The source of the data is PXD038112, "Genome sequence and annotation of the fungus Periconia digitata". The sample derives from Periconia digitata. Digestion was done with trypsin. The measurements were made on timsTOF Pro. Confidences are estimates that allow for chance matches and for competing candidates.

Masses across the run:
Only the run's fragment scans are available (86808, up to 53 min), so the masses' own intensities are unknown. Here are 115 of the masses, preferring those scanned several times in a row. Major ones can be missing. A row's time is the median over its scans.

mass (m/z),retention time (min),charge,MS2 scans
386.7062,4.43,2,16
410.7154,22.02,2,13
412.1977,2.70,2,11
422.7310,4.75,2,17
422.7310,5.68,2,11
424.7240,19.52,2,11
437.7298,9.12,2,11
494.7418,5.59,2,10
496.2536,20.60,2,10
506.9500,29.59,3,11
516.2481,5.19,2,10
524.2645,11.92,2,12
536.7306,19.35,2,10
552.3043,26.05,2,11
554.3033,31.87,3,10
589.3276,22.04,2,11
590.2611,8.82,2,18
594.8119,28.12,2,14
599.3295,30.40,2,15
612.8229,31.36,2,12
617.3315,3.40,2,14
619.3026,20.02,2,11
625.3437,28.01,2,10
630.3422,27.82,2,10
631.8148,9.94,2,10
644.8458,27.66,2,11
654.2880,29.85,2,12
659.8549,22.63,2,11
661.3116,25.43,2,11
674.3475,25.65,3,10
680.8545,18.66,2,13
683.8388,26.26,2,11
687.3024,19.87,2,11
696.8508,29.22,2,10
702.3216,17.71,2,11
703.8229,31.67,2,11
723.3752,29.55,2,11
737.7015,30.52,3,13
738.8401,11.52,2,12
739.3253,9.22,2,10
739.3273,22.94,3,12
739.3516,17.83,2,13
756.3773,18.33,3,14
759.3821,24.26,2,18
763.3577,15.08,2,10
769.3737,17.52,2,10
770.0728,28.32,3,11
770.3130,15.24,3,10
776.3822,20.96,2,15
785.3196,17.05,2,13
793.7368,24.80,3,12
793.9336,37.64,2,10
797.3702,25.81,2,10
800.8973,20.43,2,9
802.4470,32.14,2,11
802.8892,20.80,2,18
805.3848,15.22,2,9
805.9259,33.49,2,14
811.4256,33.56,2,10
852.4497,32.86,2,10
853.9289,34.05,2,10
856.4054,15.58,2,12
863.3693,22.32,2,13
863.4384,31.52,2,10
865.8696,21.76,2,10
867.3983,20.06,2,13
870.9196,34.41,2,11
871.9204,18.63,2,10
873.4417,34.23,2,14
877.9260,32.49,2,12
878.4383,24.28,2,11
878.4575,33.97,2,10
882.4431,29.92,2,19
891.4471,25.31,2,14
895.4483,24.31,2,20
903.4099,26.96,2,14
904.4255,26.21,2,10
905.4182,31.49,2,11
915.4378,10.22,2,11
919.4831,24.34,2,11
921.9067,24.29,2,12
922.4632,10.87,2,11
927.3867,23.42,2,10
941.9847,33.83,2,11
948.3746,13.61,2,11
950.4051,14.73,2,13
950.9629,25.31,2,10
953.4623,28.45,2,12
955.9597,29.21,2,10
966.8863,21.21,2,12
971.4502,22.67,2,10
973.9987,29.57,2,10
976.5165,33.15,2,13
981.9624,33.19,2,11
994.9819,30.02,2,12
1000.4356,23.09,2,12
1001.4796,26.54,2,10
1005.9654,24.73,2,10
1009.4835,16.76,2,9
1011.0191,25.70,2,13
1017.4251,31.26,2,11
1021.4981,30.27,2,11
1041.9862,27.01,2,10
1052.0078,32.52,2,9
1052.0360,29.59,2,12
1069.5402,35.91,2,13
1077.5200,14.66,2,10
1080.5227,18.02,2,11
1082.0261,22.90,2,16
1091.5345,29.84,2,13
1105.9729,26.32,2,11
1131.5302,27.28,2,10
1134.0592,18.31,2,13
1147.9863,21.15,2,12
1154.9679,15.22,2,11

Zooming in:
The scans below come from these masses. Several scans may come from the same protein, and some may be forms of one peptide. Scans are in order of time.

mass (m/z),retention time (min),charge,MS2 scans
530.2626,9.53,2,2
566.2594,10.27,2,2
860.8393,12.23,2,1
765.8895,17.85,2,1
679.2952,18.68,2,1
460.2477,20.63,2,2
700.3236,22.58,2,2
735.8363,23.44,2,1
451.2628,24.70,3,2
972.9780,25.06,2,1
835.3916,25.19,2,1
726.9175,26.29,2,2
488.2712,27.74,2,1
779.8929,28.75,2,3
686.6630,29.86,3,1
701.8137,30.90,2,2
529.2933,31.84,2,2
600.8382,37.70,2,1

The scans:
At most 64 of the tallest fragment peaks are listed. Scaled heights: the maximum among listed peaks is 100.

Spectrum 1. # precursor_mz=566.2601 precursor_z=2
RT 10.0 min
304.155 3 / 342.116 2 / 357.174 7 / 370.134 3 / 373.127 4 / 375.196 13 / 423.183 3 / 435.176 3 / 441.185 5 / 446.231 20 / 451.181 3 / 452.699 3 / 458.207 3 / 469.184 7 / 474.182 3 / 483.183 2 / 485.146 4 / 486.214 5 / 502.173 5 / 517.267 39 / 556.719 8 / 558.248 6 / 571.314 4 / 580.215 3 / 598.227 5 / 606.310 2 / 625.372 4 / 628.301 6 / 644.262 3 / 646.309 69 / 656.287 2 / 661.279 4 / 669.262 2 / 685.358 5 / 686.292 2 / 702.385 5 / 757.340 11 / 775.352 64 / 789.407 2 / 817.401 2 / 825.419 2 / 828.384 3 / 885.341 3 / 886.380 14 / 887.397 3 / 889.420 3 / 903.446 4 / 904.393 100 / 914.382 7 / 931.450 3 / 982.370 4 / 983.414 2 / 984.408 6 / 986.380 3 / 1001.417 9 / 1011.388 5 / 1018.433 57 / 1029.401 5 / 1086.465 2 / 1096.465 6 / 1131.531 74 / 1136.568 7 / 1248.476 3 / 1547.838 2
Likeliest peptide: LNEEEAAAER
Probability correct: 0.99
Runners-up: nothing close
Source protein: Cytochrome b561 domain-containing protein (PDIGIT_LOCUS8848, A0A9W4XLA0)
Peaks accounted for: y(2) = 304.16; b(3) = 357.17; y(3) = 375.20; y(4) = 446.23; y(8) 2+ = 452.70; b(4)-NH3 = 469.18; b(4) = 486.21; NEEE internal = 502.17; y(5) = 517.27; b(5)-NH3 = 598.23; y(6)-H2O = 628.30; y(6) = 646.31; b(6)-NH3 = 669.26; b(6) = 686.29; y(7) = 775.35; y(8)-H2O = 886.38; y(8) = 904.39; y(9) = 1018.43

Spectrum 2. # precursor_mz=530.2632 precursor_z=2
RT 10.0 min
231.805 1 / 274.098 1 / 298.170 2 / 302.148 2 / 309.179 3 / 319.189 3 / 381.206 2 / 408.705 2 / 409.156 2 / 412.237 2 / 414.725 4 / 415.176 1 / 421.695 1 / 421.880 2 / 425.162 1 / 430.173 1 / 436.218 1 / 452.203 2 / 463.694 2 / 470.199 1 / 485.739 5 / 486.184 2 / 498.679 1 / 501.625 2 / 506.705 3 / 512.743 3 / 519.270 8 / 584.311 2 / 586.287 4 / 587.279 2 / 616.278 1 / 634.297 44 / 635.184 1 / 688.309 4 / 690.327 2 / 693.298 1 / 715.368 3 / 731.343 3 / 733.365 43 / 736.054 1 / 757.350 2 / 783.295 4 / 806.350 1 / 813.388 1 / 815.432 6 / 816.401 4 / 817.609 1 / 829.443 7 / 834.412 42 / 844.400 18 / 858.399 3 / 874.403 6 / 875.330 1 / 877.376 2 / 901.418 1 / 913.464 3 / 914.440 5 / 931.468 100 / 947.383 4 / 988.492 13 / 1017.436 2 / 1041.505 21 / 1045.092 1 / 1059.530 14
Likeliest peptide: AGPTVDAETAK
Probability correct: 0.99
Runners-up: nothing close
Source protein: Uncharacterized protein (PDIGIT_LOCUS13086, A0A9W4XYL3)
Peaks accounted for: y(3) = 319.19; y(8)-H2O 2+ = 408.71; VDAE internal = 415.18; y(10)-H2O 2+ = 485.74; y(5) = 519.27; y(6)-H2O = 616.28; y(6) = 634.30; y(7) = 733.37; y(8)-H2O = 816.40; y(8) = 834.41; y(9)-H2O = 913.46; y(9)-NH3 = 914.44; y(9) = 931.47; y(10) = 988.49

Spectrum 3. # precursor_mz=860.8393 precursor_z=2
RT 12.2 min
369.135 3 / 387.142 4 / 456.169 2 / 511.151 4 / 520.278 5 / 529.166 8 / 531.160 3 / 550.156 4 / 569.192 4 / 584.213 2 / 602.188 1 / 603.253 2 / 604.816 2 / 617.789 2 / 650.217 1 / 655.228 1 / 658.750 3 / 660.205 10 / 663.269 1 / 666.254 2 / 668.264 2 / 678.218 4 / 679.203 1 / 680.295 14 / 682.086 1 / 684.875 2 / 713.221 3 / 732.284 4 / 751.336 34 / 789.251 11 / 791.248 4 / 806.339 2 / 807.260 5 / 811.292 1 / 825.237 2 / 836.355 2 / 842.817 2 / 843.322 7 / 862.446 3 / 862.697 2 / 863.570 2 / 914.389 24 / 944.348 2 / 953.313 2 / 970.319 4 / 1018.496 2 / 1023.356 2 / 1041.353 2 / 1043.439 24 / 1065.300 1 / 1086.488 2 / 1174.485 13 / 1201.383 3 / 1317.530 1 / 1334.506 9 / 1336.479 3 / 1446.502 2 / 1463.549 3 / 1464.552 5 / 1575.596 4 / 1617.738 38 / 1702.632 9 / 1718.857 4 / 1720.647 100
Likeliest peptide: EQEC(cam)MEYAC(cam)SNTAK
Probability correct: 0.90
Runners-up: nothing close
Source protein: Uncharacterized protein (PDIGIT_LOCUS13086, A0A9W4XYL3)
Peaks accounted for: b(3)-H2O = 369.14; b(3) = 387.14; y(5) = 520.28; b(4)-H2O = 529.17; EC(cam)ME internal = 550.16; y(11)-H2O 2+ = 658.75; b(5)-H2O = 660.21; y(6)-NH3 = 663.27; b(5) = 678.22; y(6) = 680.30; y(12) 2+ = 732.28; y(7) = 751.34; b(6)-H2O = 789.25; b(6) = 807.26; y(8) = 914.39; b(7) = 970.32; b(8)-H2O = 1023.36; b(8) = 1041.35; y(9) = 1043.44; y(10) = 1174.49; b(9) = 1201.38; y(11) = 1334.51; y(12)-NH3 = 1446.50; y(12) = 1463.55; y(12) M+1 = 1464.55; precursor = 1720.65

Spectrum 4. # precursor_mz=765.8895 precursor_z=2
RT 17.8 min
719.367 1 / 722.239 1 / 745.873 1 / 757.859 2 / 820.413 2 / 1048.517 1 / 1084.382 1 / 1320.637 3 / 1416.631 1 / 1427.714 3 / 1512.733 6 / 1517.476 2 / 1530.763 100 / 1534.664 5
Likeliest peptide: PIGQSEVTQTDLSR
Probability correct: 0.90
Runners-up: nothing close
Source protein: Cytochrome b561 domain-containing protein (PDIGIT_LOCUS8848, A0A9W4XLA0)
Peaks accounted for: y(6) = 719.37; y(7) = 820.41; y(9) = 1048.52; y(12) = 1320.64

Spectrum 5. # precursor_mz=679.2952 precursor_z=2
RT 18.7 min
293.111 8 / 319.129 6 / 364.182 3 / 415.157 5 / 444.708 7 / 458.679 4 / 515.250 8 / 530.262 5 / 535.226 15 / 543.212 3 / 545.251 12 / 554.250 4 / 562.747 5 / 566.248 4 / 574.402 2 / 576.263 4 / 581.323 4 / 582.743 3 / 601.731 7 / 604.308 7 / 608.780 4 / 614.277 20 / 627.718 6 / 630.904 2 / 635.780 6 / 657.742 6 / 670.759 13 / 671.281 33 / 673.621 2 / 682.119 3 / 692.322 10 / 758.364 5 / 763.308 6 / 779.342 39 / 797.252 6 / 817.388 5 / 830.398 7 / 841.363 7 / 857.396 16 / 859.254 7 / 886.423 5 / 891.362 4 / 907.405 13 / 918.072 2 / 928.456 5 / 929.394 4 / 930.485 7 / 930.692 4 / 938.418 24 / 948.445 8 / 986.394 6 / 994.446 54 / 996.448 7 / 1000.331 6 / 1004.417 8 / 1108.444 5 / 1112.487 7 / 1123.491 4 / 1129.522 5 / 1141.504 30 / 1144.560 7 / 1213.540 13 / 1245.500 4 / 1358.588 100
Likeliest peptide: SEFSQSFDGPEK
Probability correct: 0.99
Runners-up: nothing close
Source protein: Uncharacterized protein (PDIGIT_LOCUS13086, A0A9W4XYL3)
Peaks accounted for: y(5) = 545.25; y(10)-NH3 2+ = 562.75; y(11) 2+ = 635.78; y(6) = 692.32; y(7) = 779.34; y(8) = 907.41; y(9) = 994.45; y(10)-H2O = 1123.49; y(10) = 1141.50

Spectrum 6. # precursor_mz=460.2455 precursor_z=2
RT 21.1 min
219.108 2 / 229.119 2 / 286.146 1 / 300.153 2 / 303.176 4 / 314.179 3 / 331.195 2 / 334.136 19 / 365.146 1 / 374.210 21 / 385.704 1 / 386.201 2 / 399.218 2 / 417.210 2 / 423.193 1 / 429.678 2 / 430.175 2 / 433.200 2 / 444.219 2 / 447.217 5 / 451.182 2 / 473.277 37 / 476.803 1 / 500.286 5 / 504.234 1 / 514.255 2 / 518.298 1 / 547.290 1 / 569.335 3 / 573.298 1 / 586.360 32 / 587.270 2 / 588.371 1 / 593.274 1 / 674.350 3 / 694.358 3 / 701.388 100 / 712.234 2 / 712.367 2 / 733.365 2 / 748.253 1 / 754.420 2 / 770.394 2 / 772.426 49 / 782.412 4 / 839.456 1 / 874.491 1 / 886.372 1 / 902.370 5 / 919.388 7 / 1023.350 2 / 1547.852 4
Likeliest peptide: FADLVAGAR
Probability correct: 0.99
Runners-up: nothing close
Source protein: Uncharacterized protein (PDIGIT_LOCUS13086, A0A9W4XYL3)
Peaks accounted for: b(2) = 219.11; y(3)-NH3 = 286.15; ADL internal = 300.15; y(3) = 303.18; b(3) = 334.14; y(4) = 374.21; ADLV internal = 399.22; b(4) = 447.22; y(5) = 473.28; y(6)-NH3 = 569.34; y(6) = 586.36; b(7) = 674.35; y(7) = 701.39; y(8)-H2O = 754.42; y(8) = 772.43

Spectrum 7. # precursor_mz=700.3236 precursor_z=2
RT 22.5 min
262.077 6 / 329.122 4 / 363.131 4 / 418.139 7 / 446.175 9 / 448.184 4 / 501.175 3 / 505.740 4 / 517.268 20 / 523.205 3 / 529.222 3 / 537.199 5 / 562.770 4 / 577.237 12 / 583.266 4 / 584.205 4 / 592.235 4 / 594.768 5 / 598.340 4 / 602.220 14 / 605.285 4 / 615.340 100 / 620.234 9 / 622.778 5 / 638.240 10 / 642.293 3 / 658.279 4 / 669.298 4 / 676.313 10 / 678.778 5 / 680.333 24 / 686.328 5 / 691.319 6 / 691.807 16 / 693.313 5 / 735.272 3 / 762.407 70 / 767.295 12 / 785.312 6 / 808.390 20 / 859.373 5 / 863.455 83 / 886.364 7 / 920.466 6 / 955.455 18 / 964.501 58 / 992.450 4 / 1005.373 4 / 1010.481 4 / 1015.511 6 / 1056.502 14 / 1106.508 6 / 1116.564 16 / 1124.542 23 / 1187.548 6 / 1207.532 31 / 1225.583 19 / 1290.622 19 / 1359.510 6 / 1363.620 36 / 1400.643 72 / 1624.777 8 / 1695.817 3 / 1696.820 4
Likeliest peptide: SSTC(cam)TTFPTELR
Probability correct: 0.99
Runners-up: nothing close
Source protein: Uncharacterized protein (PDIGIT_LOCUS13086, A0A9W4XYL3)
Peaks accounted for: TC(cam)T internal = 363.13; b(4)-H2O = 418.14; b(5) = 537.20; y(9) 2+ = 562.77; y(5) = 615.34; b(6)-H2O = 620.23; b(6) = 638.24; precursor-H2O 2+ = 691.32; precursor-NH3 2+ = 691.81; y(6) = 762.41; b(7)-H2O = 767.30; b(7) = 785.31; y(7) = 863.46; y(8) = 964.50; y(9)-H2O = 1106.51; y(9) = 1124.54; b(11)-H2O = 1207.53; y(10) = 1225.58

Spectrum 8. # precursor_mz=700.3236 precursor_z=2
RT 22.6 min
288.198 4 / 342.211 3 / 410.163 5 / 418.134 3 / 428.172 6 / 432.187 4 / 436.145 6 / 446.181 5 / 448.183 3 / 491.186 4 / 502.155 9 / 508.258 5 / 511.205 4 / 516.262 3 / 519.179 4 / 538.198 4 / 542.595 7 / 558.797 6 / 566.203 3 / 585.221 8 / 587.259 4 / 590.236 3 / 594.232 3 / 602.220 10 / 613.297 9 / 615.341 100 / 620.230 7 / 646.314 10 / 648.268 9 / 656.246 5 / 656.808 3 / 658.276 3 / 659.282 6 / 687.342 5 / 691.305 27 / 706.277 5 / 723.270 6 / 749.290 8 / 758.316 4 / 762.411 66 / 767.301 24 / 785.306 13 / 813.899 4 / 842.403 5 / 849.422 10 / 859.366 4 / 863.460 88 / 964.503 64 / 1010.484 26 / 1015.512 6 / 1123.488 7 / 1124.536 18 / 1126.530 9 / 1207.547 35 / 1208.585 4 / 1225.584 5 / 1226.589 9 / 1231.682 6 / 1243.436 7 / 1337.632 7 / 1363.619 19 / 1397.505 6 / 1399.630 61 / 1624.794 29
The same precursor as scan 7 and at about the same time. The peaks in common include scan 7's b(7), y(5), y(6), y(7), y(8), y(9) and y(10).
Likeliest peptide: SSTC(cam)TTFPTELR
Probability correct: 0.99
Runners-up: nothing close
Source protein: Uncharacterized protein (PDIGIT_LOCUS13086, A0A9W4XYL3)
Peaks accounted for: y(2) = 288.20; b(4)-H2O = 418.13; b(4) = 436.15; b(5)-H2O = 519.18; y(10) 2+ = 613.30; y(5) = 615.34; b(6)-H2O = 620.23; y(11) 2+ = 656.81; y(6) = 762.41; b(7)-H2O = 767.30; b(7) = 785.31; y(7) = 863.46; y(8) = 964.50; y(9) = 1124.54; y(10)-H2O = 1207.55; y(10) = 1225.58

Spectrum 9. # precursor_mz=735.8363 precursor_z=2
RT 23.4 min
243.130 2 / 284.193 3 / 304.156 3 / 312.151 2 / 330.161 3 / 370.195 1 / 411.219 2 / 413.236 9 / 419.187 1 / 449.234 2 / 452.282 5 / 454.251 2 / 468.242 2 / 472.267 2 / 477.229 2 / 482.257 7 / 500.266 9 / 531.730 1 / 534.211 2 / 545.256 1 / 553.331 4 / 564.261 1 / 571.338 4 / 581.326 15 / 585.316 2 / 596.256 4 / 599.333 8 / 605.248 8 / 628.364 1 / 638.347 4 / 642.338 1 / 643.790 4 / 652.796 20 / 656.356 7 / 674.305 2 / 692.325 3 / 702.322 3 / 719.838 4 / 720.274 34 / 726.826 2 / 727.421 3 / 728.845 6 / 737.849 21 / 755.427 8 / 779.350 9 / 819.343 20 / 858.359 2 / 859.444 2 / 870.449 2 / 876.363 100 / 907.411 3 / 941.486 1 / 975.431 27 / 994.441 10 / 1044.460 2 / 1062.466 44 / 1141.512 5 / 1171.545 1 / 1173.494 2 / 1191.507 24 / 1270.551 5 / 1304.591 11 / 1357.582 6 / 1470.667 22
Against scan 5, this peptide measures about 113.08 Da heavier. Recurring here: scan 5's y(5), y(8), y(9) and y(10).
Likeliest peptide: LSEFSQSFDGPEK
Probability correct: 0.90
Runners-up: nothing close
Source protein: Uncharacterized protein (PDIGIT_LOCUS13086, A0A9W4XYL3)
Peaks accounted for: b(3)-H2O = 312.15; b(3) = 330.16; a(4) = 449.23; b(4) = 477.23; y(5) = 545.26; b(5) = 564.26; b(6)-H2O = 674.31; b(6) = 692.33; precursor-H2O 2+ = 726.83; b(7) = 779.35; y(8) = 907.41; y(9) = 994.44; y(10) = 1141.51; y(11) = 1270.55; y(12) = 1357.58; precursor = 1470.67

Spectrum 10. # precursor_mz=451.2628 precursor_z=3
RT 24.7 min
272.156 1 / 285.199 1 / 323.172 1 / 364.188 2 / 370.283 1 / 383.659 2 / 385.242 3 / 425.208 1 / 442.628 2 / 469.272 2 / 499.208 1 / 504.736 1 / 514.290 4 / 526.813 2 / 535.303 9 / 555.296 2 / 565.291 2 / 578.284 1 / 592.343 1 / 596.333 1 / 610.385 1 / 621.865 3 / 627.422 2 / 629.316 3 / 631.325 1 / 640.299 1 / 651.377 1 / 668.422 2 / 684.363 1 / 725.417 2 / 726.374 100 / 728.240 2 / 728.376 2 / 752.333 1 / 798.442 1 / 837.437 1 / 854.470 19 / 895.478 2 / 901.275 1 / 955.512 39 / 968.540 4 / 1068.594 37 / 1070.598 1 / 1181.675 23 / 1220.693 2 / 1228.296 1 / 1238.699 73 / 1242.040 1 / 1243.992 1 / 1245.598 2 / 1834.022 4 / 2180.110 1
Likeliest peptide: LGIITKPDELPR
Probability correct: 0.99
Runners-up: nothing close
Source protein: Uncharacterized protein (PDIGIT_LOCUS13086, A0A9W4XYL3)
Peaks accounted for: GIIT internal = 385.24; y(4) = 514.29; y(5) = 629.32; y(6) = 726.37; y(7)-NH3 = 837.44; y(7) = 854.47; y(8) = 955.51; y(9) = 1068.59; y(10) = 1181.68; y(11)-H2O = 1220.69; y(11) = 1238.70

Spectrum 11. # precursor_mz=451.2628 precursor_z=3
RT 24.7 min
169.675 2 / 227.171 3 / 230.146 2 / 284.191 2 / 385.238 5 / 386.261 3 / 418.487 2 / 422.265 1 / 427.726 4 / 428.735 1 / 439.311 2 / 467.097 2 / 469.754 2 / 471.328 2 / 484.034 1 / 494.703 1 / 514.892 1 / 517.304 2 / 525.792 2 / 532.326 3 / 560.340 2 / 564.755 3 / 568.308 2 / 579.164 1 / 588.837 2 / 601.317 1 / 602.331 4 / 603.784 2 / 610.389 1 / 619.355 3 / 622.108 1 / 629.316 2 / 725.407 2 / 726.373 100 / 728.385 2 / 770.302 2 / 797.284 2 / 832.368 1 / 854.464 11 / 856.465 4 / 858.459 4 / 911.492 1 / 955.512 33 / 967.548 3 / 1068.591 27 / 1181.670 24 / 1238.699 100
Same precursor as scan 10 and at about the same time. Shared peaks include that scan's y(5), y(6), y(7), y(8), y(9), y(10) and y(11).
Likeliest peptide: LGIITKPDELPR
Probability correct: 0.99
Runners-up: nothing close
Source protein: Uncharacterized protein (PDIGIT_LOCUS13086, A0A9W4XYL3)
Peaks accounted for: II internal = 227.17; TK internal = 230.15; b(3) = 284.19; GIIT internal = 385.24; y(8)-NH3 2+ = 469.75; y(9)-H2O 2+ = 525.79; y(5) = 629.32; y(6) = 726.37; y(7) = 854.46; y(8) = 955.51; b(9) = 967.55; y(9) = 1068.59; y(10) = 1181.67; y(11) = 1238.70

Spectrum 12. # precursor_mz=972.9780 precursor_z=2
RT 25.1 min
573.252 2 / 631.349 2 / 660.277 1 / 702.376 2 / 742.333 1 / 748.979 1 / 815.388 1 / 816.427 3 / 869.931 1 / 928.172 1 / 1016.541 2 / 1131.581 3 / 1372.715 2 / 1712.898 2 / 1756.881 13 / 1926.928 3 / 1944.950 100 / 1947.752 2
Likeliest peptide: TSPSAEQIDSLNASQLQR
Probability correct: 0.90
Runners-up: nothing close
Source protein: Uncharacterized protein (PDIGIT_LOCUS14888, A0A9W4XS88)
Peaks accounted for: b(6) = 573.25; y(5) = 631.35; y(6) = 702.38; y(7) = 816.43; y(16)-H2O 2+ = 869.93; y(9) = 1016.54; y(10) = 1131.58; y(12) = 1372.72; y(16) = 1756.88; precursor = 1944.95

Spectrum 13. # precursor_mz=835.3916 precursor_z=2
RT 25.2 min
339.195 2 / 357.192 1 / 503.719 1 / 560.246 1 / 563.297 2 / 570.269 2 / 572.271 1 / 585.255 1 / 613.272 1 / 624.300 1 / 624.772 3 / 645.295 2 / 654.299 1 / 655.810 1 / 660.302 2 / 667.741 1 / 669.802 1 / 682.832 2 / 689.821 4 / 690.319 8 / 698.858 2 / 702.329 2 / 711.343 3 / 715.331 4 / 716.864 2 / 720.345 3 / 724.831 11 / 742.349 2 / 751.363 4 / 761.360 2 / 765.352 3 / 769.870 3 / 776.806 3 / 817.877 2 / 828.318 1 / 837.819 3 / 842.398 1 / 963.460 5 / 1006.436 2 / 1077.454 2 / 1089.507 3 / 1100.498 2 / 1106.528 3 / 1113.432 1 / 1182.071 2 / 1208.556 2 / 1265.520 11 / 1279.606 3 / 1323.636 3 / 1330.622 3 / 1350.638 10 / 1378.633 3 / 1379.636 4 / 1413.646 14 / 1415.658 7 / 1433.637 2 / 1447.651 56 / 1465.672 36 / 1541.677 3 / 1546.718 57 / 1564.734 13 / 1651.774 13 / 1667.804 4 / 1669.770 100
Likeliest peptide: AGPMNVHPDSTTGISVS
Probability correct: 0.99
Runners-up: nothing close
Source protein: Uncharacterized protein (PDIGIT_LOCUS14888, A0A9W4XS88)
Peaks accounted for: b(10) 2+ = 503.72; y(6) = 563.30; b(6) = 570.27; b(13)-NH3 2+ = 624.77; b(14) 2+ = 689.82; b(15)-NH3 2+ = 724.83; y(10) = 963.46; b(10) = 1006.44; a(14) = 1350.64; b(14) = 1378.63; b(14) M+1 = 1379.64; b(15)-H2O = 1447.65; b(15) = 1465.67; b(16)-H2O = 1546.72; b(16) = 1564.73; precursor = 1669.77

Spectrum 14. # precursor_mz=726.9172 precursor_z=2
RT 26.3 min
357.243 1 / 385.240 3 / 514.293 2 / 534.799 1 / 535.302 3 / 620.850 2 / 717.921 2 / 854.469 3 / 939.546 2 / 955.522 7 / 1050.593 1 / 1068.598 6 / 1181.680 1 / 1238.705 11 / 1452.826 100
Relative to scan 10, this peptide measures about 101.05 Da heavier. Recurring here: scan 10's y(4), y(7), y(8) and y(11).
Likeliest peptide: TLGIITKPDELPR
Probability correct: 0.99
Runners-up: nothing close
Source protein: Uncharacterized protein (PDIGIT_LOCUS13086, A0A9W4XYL3)
Peaks accounted for: b(4) = 385.24; y(4) = 514.29; b(10) 2+ = 534.80; precursor-H2O 2+ = 717.92; y(7) = 854.47; b(9) = 939.55; y(8) = 955.52; b(10)-H2O = 1050.59; b(10) = 1068.60; b(11) = 1181.68; y(11) = 1238.71

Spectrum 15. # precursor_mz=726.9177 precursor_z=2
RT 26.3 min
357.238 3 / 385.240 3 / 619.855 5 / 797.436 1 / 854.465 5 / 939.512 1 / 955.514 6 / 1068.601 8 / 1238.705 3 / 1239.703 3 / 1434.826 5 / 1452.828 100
Same precursor as scan 14 and at about the same time. The peaks in common include scan 14's b(4), b(10), y(7), y(8) and y(11).
Likeliest peptide: TLGIITKPDELPR
Probability correct: 0.90
Runners-up: nothing close
Source protein: Uncharacterized protein (PDIGIT_LOCUS13086, A0A9W4XYL3)
Peaks accounted for: b(4) = 385.24; y(11) 2+ = 619.86; y(7) = 854.47; y(8) = 955.51; b(10) = 1068.60; y(11) = 1238.71; y(11) M+1 = 1239.70; precursor = 1452.83

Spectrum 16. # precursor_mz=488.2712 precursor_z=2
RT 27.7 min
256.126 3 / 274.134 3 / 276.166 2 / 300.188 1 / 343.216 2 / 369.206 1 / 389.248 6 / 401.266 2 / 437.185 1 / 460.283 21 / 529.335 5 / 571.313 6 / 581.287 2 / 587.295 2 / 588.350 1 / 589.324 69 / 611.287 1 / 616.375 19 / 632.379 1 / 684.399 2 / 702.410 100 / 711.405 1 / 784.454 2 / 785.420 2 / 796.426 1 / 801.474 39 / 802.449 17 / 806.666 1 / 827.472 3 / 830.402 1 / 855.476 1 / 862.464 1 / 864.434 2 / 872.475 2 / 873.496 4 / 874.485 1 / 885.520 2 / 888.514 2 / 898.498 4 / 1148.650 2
Likeliest peptide: SSVLEALTR
Probability correct: 0.99
Runners-up: nothing close
Source protein: Uncharacterized protein (PDIGIT_LOCUS13086, A0A9W4XYL3)
Peaks accounted for: b(3)-H2O = 256.13; b(3) = 274.13; y(2) = 276.17; SVL internal = 300.19; b(4)-H2O = 369.21; y(3) = 389.25; y(4) = 460.28; y(5)-H2O = 571.31; b(6) = 587.30; y(5) = 589.32; y(6)-H2O = 684.40; y(6) = 702.41; y(7)-NH3 = 784.45; y(7) = 801.47; y(8) = 888.51

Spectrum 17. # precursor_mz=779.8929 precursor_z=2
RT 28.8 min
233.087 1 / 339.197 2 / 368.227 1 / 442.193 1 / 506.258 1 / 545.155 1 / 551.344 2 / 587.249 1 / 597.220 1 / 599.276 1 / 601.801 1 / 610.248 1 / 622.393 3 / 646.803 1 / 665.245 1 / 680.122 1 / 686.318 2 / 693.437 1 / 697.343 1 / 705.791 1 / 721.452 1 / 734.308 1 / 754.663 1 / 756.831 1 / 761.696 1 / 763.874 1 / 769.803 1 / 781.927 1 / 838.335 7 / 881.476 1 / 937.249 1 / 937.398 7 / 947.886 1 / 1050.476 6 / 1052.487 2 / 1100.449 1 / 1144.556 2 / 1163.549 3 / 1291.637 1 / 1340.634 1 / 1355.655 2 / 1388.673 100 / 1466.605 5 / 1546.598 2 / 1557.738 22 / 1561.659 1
Likeliest peptide: GLPQIIVC(cam)GDQSSGK
Probability correct: 0.99
Runners-up: nothing close
Source protein: Uncharacterized protein (PDIGIT_LOCUS13086, A0A9W4XYL3)
Peaks accounted for: y(5) = 506.26; b(6) = 622.39; y(13)-NH3 2+ = 686.32; b(7) = 721.45; y(8) = 838.34; b(8) = 881.48; y(9) = 937.40; y(10) = 1050.48; y(11) = 1163.55; y(12) = 1291.64; b(13) = 1355.66; y(13) = 1388.67

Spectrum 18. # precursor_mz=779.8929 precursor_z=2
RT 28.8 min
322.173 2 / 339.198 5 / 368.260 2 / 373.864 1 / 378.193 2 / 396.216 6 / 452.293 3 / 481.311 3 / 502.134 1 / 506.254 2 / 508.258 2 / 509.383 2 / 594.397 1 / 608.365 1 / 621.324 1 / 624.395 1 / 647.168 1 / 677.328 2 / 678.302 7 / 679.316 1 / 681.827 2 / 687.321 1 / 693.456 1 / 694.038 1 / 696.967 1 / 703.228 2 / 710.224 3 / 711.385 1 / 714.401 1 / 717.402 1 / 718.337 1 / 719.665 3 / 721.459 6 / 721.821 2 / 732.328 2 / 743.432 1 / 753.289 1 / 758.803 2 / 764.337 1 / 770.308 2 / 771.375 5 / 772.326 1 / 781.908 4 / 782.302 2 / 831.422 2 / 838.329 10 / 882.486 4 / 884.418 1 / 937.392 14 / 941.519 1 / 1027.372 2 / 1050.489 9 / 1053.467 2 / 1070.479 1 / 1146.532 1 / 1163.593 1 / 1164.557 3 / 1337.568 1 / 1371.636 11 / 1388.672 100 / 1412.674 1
Same precursor as scan 17 and at about the same time. Shared peaks include scan 17's b(7), y(5), y(8), y(9), y(10) and y(13).
Likeliest peptide: GLPQIIVC(cam)GDQSSGK
Probability correct: 0.99
Runners-up: nothing close
Source protein: Uncharacterized protein (PDIGIT_LOCUS13086, A0A9W4XYL3)
Peaks accounted for: LPQ internal = 339.20; y(4) = 378.19; b(4) = 396.22; y(5) = 506.25; y(7) = 678.30; PQIIVC(cam) internal = 711.39; b(7) = 721.46; precursor-NH3 2+ = 771.38; y(8) = 838.33; y(9) = 937.39; y(10) = 1050.49; y(11)-NH3 = 1146.53; b(11)-H2O = 1163.59; b(11)-NH3 = 1164.56; y(13)-NH3 = 1371.64; y(13) = 1388.67; b(14) = 1412.67

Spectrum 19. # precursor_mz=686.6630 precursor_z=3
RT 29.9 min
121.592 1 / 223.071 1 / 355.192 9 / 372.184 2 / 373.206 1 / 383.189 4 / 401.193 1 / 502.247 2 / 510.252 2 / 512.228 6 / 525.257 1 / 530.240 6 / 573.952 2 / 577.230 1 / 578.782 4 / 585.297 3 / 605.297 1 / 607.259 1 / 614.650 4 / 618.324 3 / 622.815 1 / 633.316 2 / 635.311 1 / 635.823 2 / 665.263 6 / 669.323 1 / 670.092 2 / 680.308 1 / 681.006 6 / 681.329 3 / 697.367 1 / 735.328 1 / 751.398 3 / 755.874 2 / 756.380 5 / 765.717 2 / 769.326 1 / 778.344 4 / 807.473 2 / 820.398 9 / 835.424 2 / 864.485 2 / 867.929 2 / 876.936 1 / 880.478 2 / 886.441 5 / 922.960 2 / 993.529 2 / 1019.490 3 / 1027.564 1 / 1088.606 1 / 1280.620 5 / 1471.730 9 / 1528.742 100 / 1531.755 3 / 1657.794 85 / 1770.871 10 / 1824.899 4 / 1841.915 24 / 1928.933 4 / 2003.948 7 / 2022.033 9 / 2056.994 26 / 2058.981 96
Likeliest peptide: ESALEGTTLHQLLSNDDSK
Probability correct: 0.99
Runners-up: nothing close
Source protein: Uncharacterized protein (PDIGIT_LOCUS13086, A0A9W4XYL3)
Peaks accounted for: a(4) = 373.21; b(4)-H2O = 383.19; b(4) = 401.19; a(5) = 502.25; y(9) 2+ = 510.25; b(5)-H2O = 512.23; b(5) = 530.24; y(10) 2+ = 578.78; y(11) 2+ = 635.31; y(6) = 665.26; b(13) 2+ = 697.37; y(14)-H2O 2+ = 755.87; y(14)-NH3 2+ = 756.38; y(7) = 778.34; y(15)-H2O 2+ = 820.40; y(16)-H2O 2+ = 876.94; y(9) = 1019.49; b(12) = 1280.62; y(13) = 1471.73; y(14) = 1528.74; y(15) = 1657.79; y(16) = 1770.87; y(17)-NH3 = 1824.90; y(17) = 1841.92; y(18) = 1928.93

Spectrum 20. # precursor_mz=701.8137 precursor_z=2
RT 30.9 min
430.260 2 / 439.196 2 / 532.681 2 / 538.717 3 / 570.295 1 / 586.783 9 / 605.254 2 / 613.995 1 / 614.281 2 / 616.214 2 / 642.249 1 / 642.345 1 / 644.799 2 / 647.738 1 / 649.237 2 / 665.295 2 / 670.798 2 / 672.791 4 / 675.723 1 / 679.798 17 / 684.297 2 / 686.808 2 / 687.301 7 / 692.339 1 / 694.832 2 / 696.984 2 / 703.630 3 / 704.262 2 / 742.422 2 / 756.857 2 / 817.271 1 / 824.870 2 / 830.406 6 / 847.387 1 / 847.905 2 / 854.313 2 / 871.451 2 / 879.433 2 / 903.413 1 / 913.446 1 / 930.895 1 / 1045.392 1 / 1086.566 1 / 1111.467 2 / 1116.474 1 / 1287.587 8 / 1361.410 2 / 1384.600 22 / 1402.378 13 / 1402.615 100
Likeliest peptide: none found

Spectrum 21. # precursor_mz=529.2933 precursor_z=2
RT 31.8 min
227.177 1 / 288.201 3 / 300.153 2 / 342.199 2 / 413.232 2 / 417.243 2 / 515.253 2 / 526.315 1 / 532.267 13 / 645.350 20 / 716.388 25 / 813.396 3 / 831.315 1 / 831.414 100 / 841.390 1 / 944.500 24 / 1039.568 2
Likeliest peptide: LLDAIDELR
Probability correct: 0.99
Runners-up: nothing close
Source protein: Uncharacterized protein (PDIGIT_LOCUS13086, A0A9W4XYL3)
Peaks accounted for: b(2) = 227.18; y(2) = 288.20; LDA internal = 300.15; b(3) = 342.20; b(4) = 413.23; y(3) = 417.24; b(5) = 526.32; y(4) = 532.27; y(5) = 645.35; y(6) = 716.39; y(7)-H2O = 813.40; y(7) = 831.41; y(8) = 944.50

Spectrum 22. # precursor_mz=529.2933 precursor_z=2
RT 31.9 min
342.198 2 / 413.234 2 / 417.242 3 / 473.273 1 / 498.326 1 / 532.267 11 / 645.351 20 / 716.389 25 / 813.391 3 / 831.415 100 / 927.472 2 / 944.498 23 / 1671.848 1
The same precursor as scan 21 and at about the same time. The peaks in common include scan 21's b(3), b(4), y(3), y(4), y(5), y(6), y(7) and y(8).
Likeliest peptide: LLDAIDELR
Probability correct: 0.99
Runners-up: nothing close
Source protein: Uncharacterized protein (PDIGIT_LOCUS13086, A0A9W4XYL3)
Peaks accounted for: b(3) = 342.20; b(4) = 413.23; y(3) = 417.24; y(4) = 532.27; y(5) = 645.35; y(6) = 716.39; y(7) = 831.42; y(8)-NH3 = 927.47; y(8) = 944.50

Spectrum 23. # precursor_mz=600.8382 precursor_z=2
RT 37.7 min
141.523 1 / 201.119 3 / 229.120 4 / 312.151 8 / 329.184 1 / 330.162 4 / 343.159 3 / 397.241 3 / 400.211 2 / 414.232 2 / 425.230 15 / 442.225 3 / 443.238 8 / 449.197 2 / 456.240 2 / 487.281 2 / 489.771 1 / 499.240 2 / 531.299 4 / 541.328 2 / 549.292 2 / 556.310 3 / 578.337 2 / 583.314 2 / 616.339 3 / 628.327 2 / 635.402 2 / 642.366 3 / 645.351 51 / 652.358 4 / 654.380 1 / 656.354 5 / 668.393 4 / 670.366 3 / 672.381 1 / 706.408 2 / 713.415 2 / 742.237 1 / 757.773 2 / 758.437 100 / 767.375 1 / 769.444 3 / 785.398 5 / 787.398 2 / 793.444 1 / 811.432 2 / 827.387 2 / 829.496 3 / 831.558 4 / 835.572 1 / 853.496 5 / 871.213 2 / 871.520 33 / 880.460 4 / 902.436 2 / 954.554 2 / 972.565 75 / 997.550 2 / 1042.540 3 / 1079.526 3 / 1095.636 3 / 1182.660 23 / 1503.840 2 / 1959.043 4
Likeliest peptide: DITLINDLVGK
Probability correct: 0.99
Runners-up: nothing close
Source protein: Uncharacterized protein (PDIGIT_LOCUS13086, A0A9W4XYL3)
Peaks accounted for: a(2) = 201.12; b(2) = 229.12; b(3)-H2O = 312.15; b(3) = 330.16; IND internal = 343.16; b(4)-H2O = 425.23; NDLV internal = 442.23; LIND internal = 456.24; y(6)-NH3 = 628.33; y(6) = 645.35; b(6)-H2O = 652.36; b(6) = 670.37; y(7) = 758.44; b(7) = 785.40; y(8)-H2O = 853.50; y(8) = 871.52; b(8)-H2O = 880.46; y(9)-H2O = 954.55; y(9) = 972.57; b(9) = 997.55

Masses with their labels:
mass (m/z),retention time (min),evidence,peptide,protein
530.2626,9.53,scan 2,AGPTVDAETAK,Uncharacterized protein (A0A9W4XYL3)
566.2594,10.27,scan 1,LNEEEAAAER,Cytochrome b561 domain-containing protein (A0A9W4XLA0)
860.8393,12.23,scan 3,EQEC(cam)MEYAC(cam)SNTAK,Uncharacterized protein (A0A9W4XYL3)
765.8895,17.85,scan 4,PIGQSEVTQTDLSR,Cytochrome b561 domain-containing protein (A0A9W4XLA0)
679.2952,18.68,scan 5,SEFSQSFDGPEK,Uncharacterized protein (A0A9W4XYL3)
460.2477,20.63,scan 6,FADLVAGAR,Uncharacterized protein (A0A9W4XYL3)
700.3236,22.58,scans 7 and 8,SSTC(cam)TTFPTELR,Uncharacterized protein (A0A9W4XYL3)
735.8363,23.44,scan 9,LSEFSQSFDGPEK,Uncharacterized protein (A0A9W4XYL3)
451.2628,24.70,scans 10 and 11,LGIITKPDELPR,Uncharacterized protein (A0A9W4XYL3)
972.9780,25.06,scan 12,TSPSAEQIDSLNASQLQR,Uncharacterized protein (A0A9W4XS88)
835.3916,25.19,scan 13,AGPMNVHPDSTTGISVS,Uncharacterized protein (A0A9W4XS88)
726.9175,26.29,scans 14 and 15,TLGIITKPDELPR,Uncharacterized protein (A0A9W4XYL3)
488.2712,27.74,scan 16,SSVLEALTR,Uncharacterized protein (A0A9W4XYL3)
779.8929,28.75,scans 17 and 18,GLPQIIVC(cam)GDQSSGK,Uncharacterized protein (A0A9W4XYL3)
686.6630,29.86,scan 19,ESALEGTTLHQLLSNDDSK,Uncharacterized protein (A0A9W4XYL3)
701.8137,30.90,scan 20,not assigned,-
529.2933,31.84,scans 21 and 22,LLDAIDELR,Uncharacterized protein (A0A9W4XYL3)
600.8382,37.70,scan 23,DITLINDLVGK,Uncharacterized protein (A0A9W4XYL3)

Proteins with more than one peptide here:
- Scans 1 and 4: 2 peptides of Cytochrome b561 domain-containing protein (PDIGIT_LOCUS8848, A0A9W4XLA0). These scans cover residues 362-375 and 641-650 of its 775 residues.
- Scans 2, 3, 5, 6, 7, 8, 9, 10, 11, 14, 15, 16, 17, 18, 19, 21, 22 and 23: 13 peptides of Uncharacterized protein (PDIGIT_LOCUS13086, A0A9W4XYL3). These scans cover residues 5-32, 44-67, 74-85, 100-110, 112-133, 183-193, 231-243 and 248-261 of its 949 residues.
- Scans 12 and 13: 2 peptides of Uncharacterized protein (PDIGIT_LOCUS14888, A0A9W4XS88). These scans cover residues 37-54 and 425-441 of its 505 residues.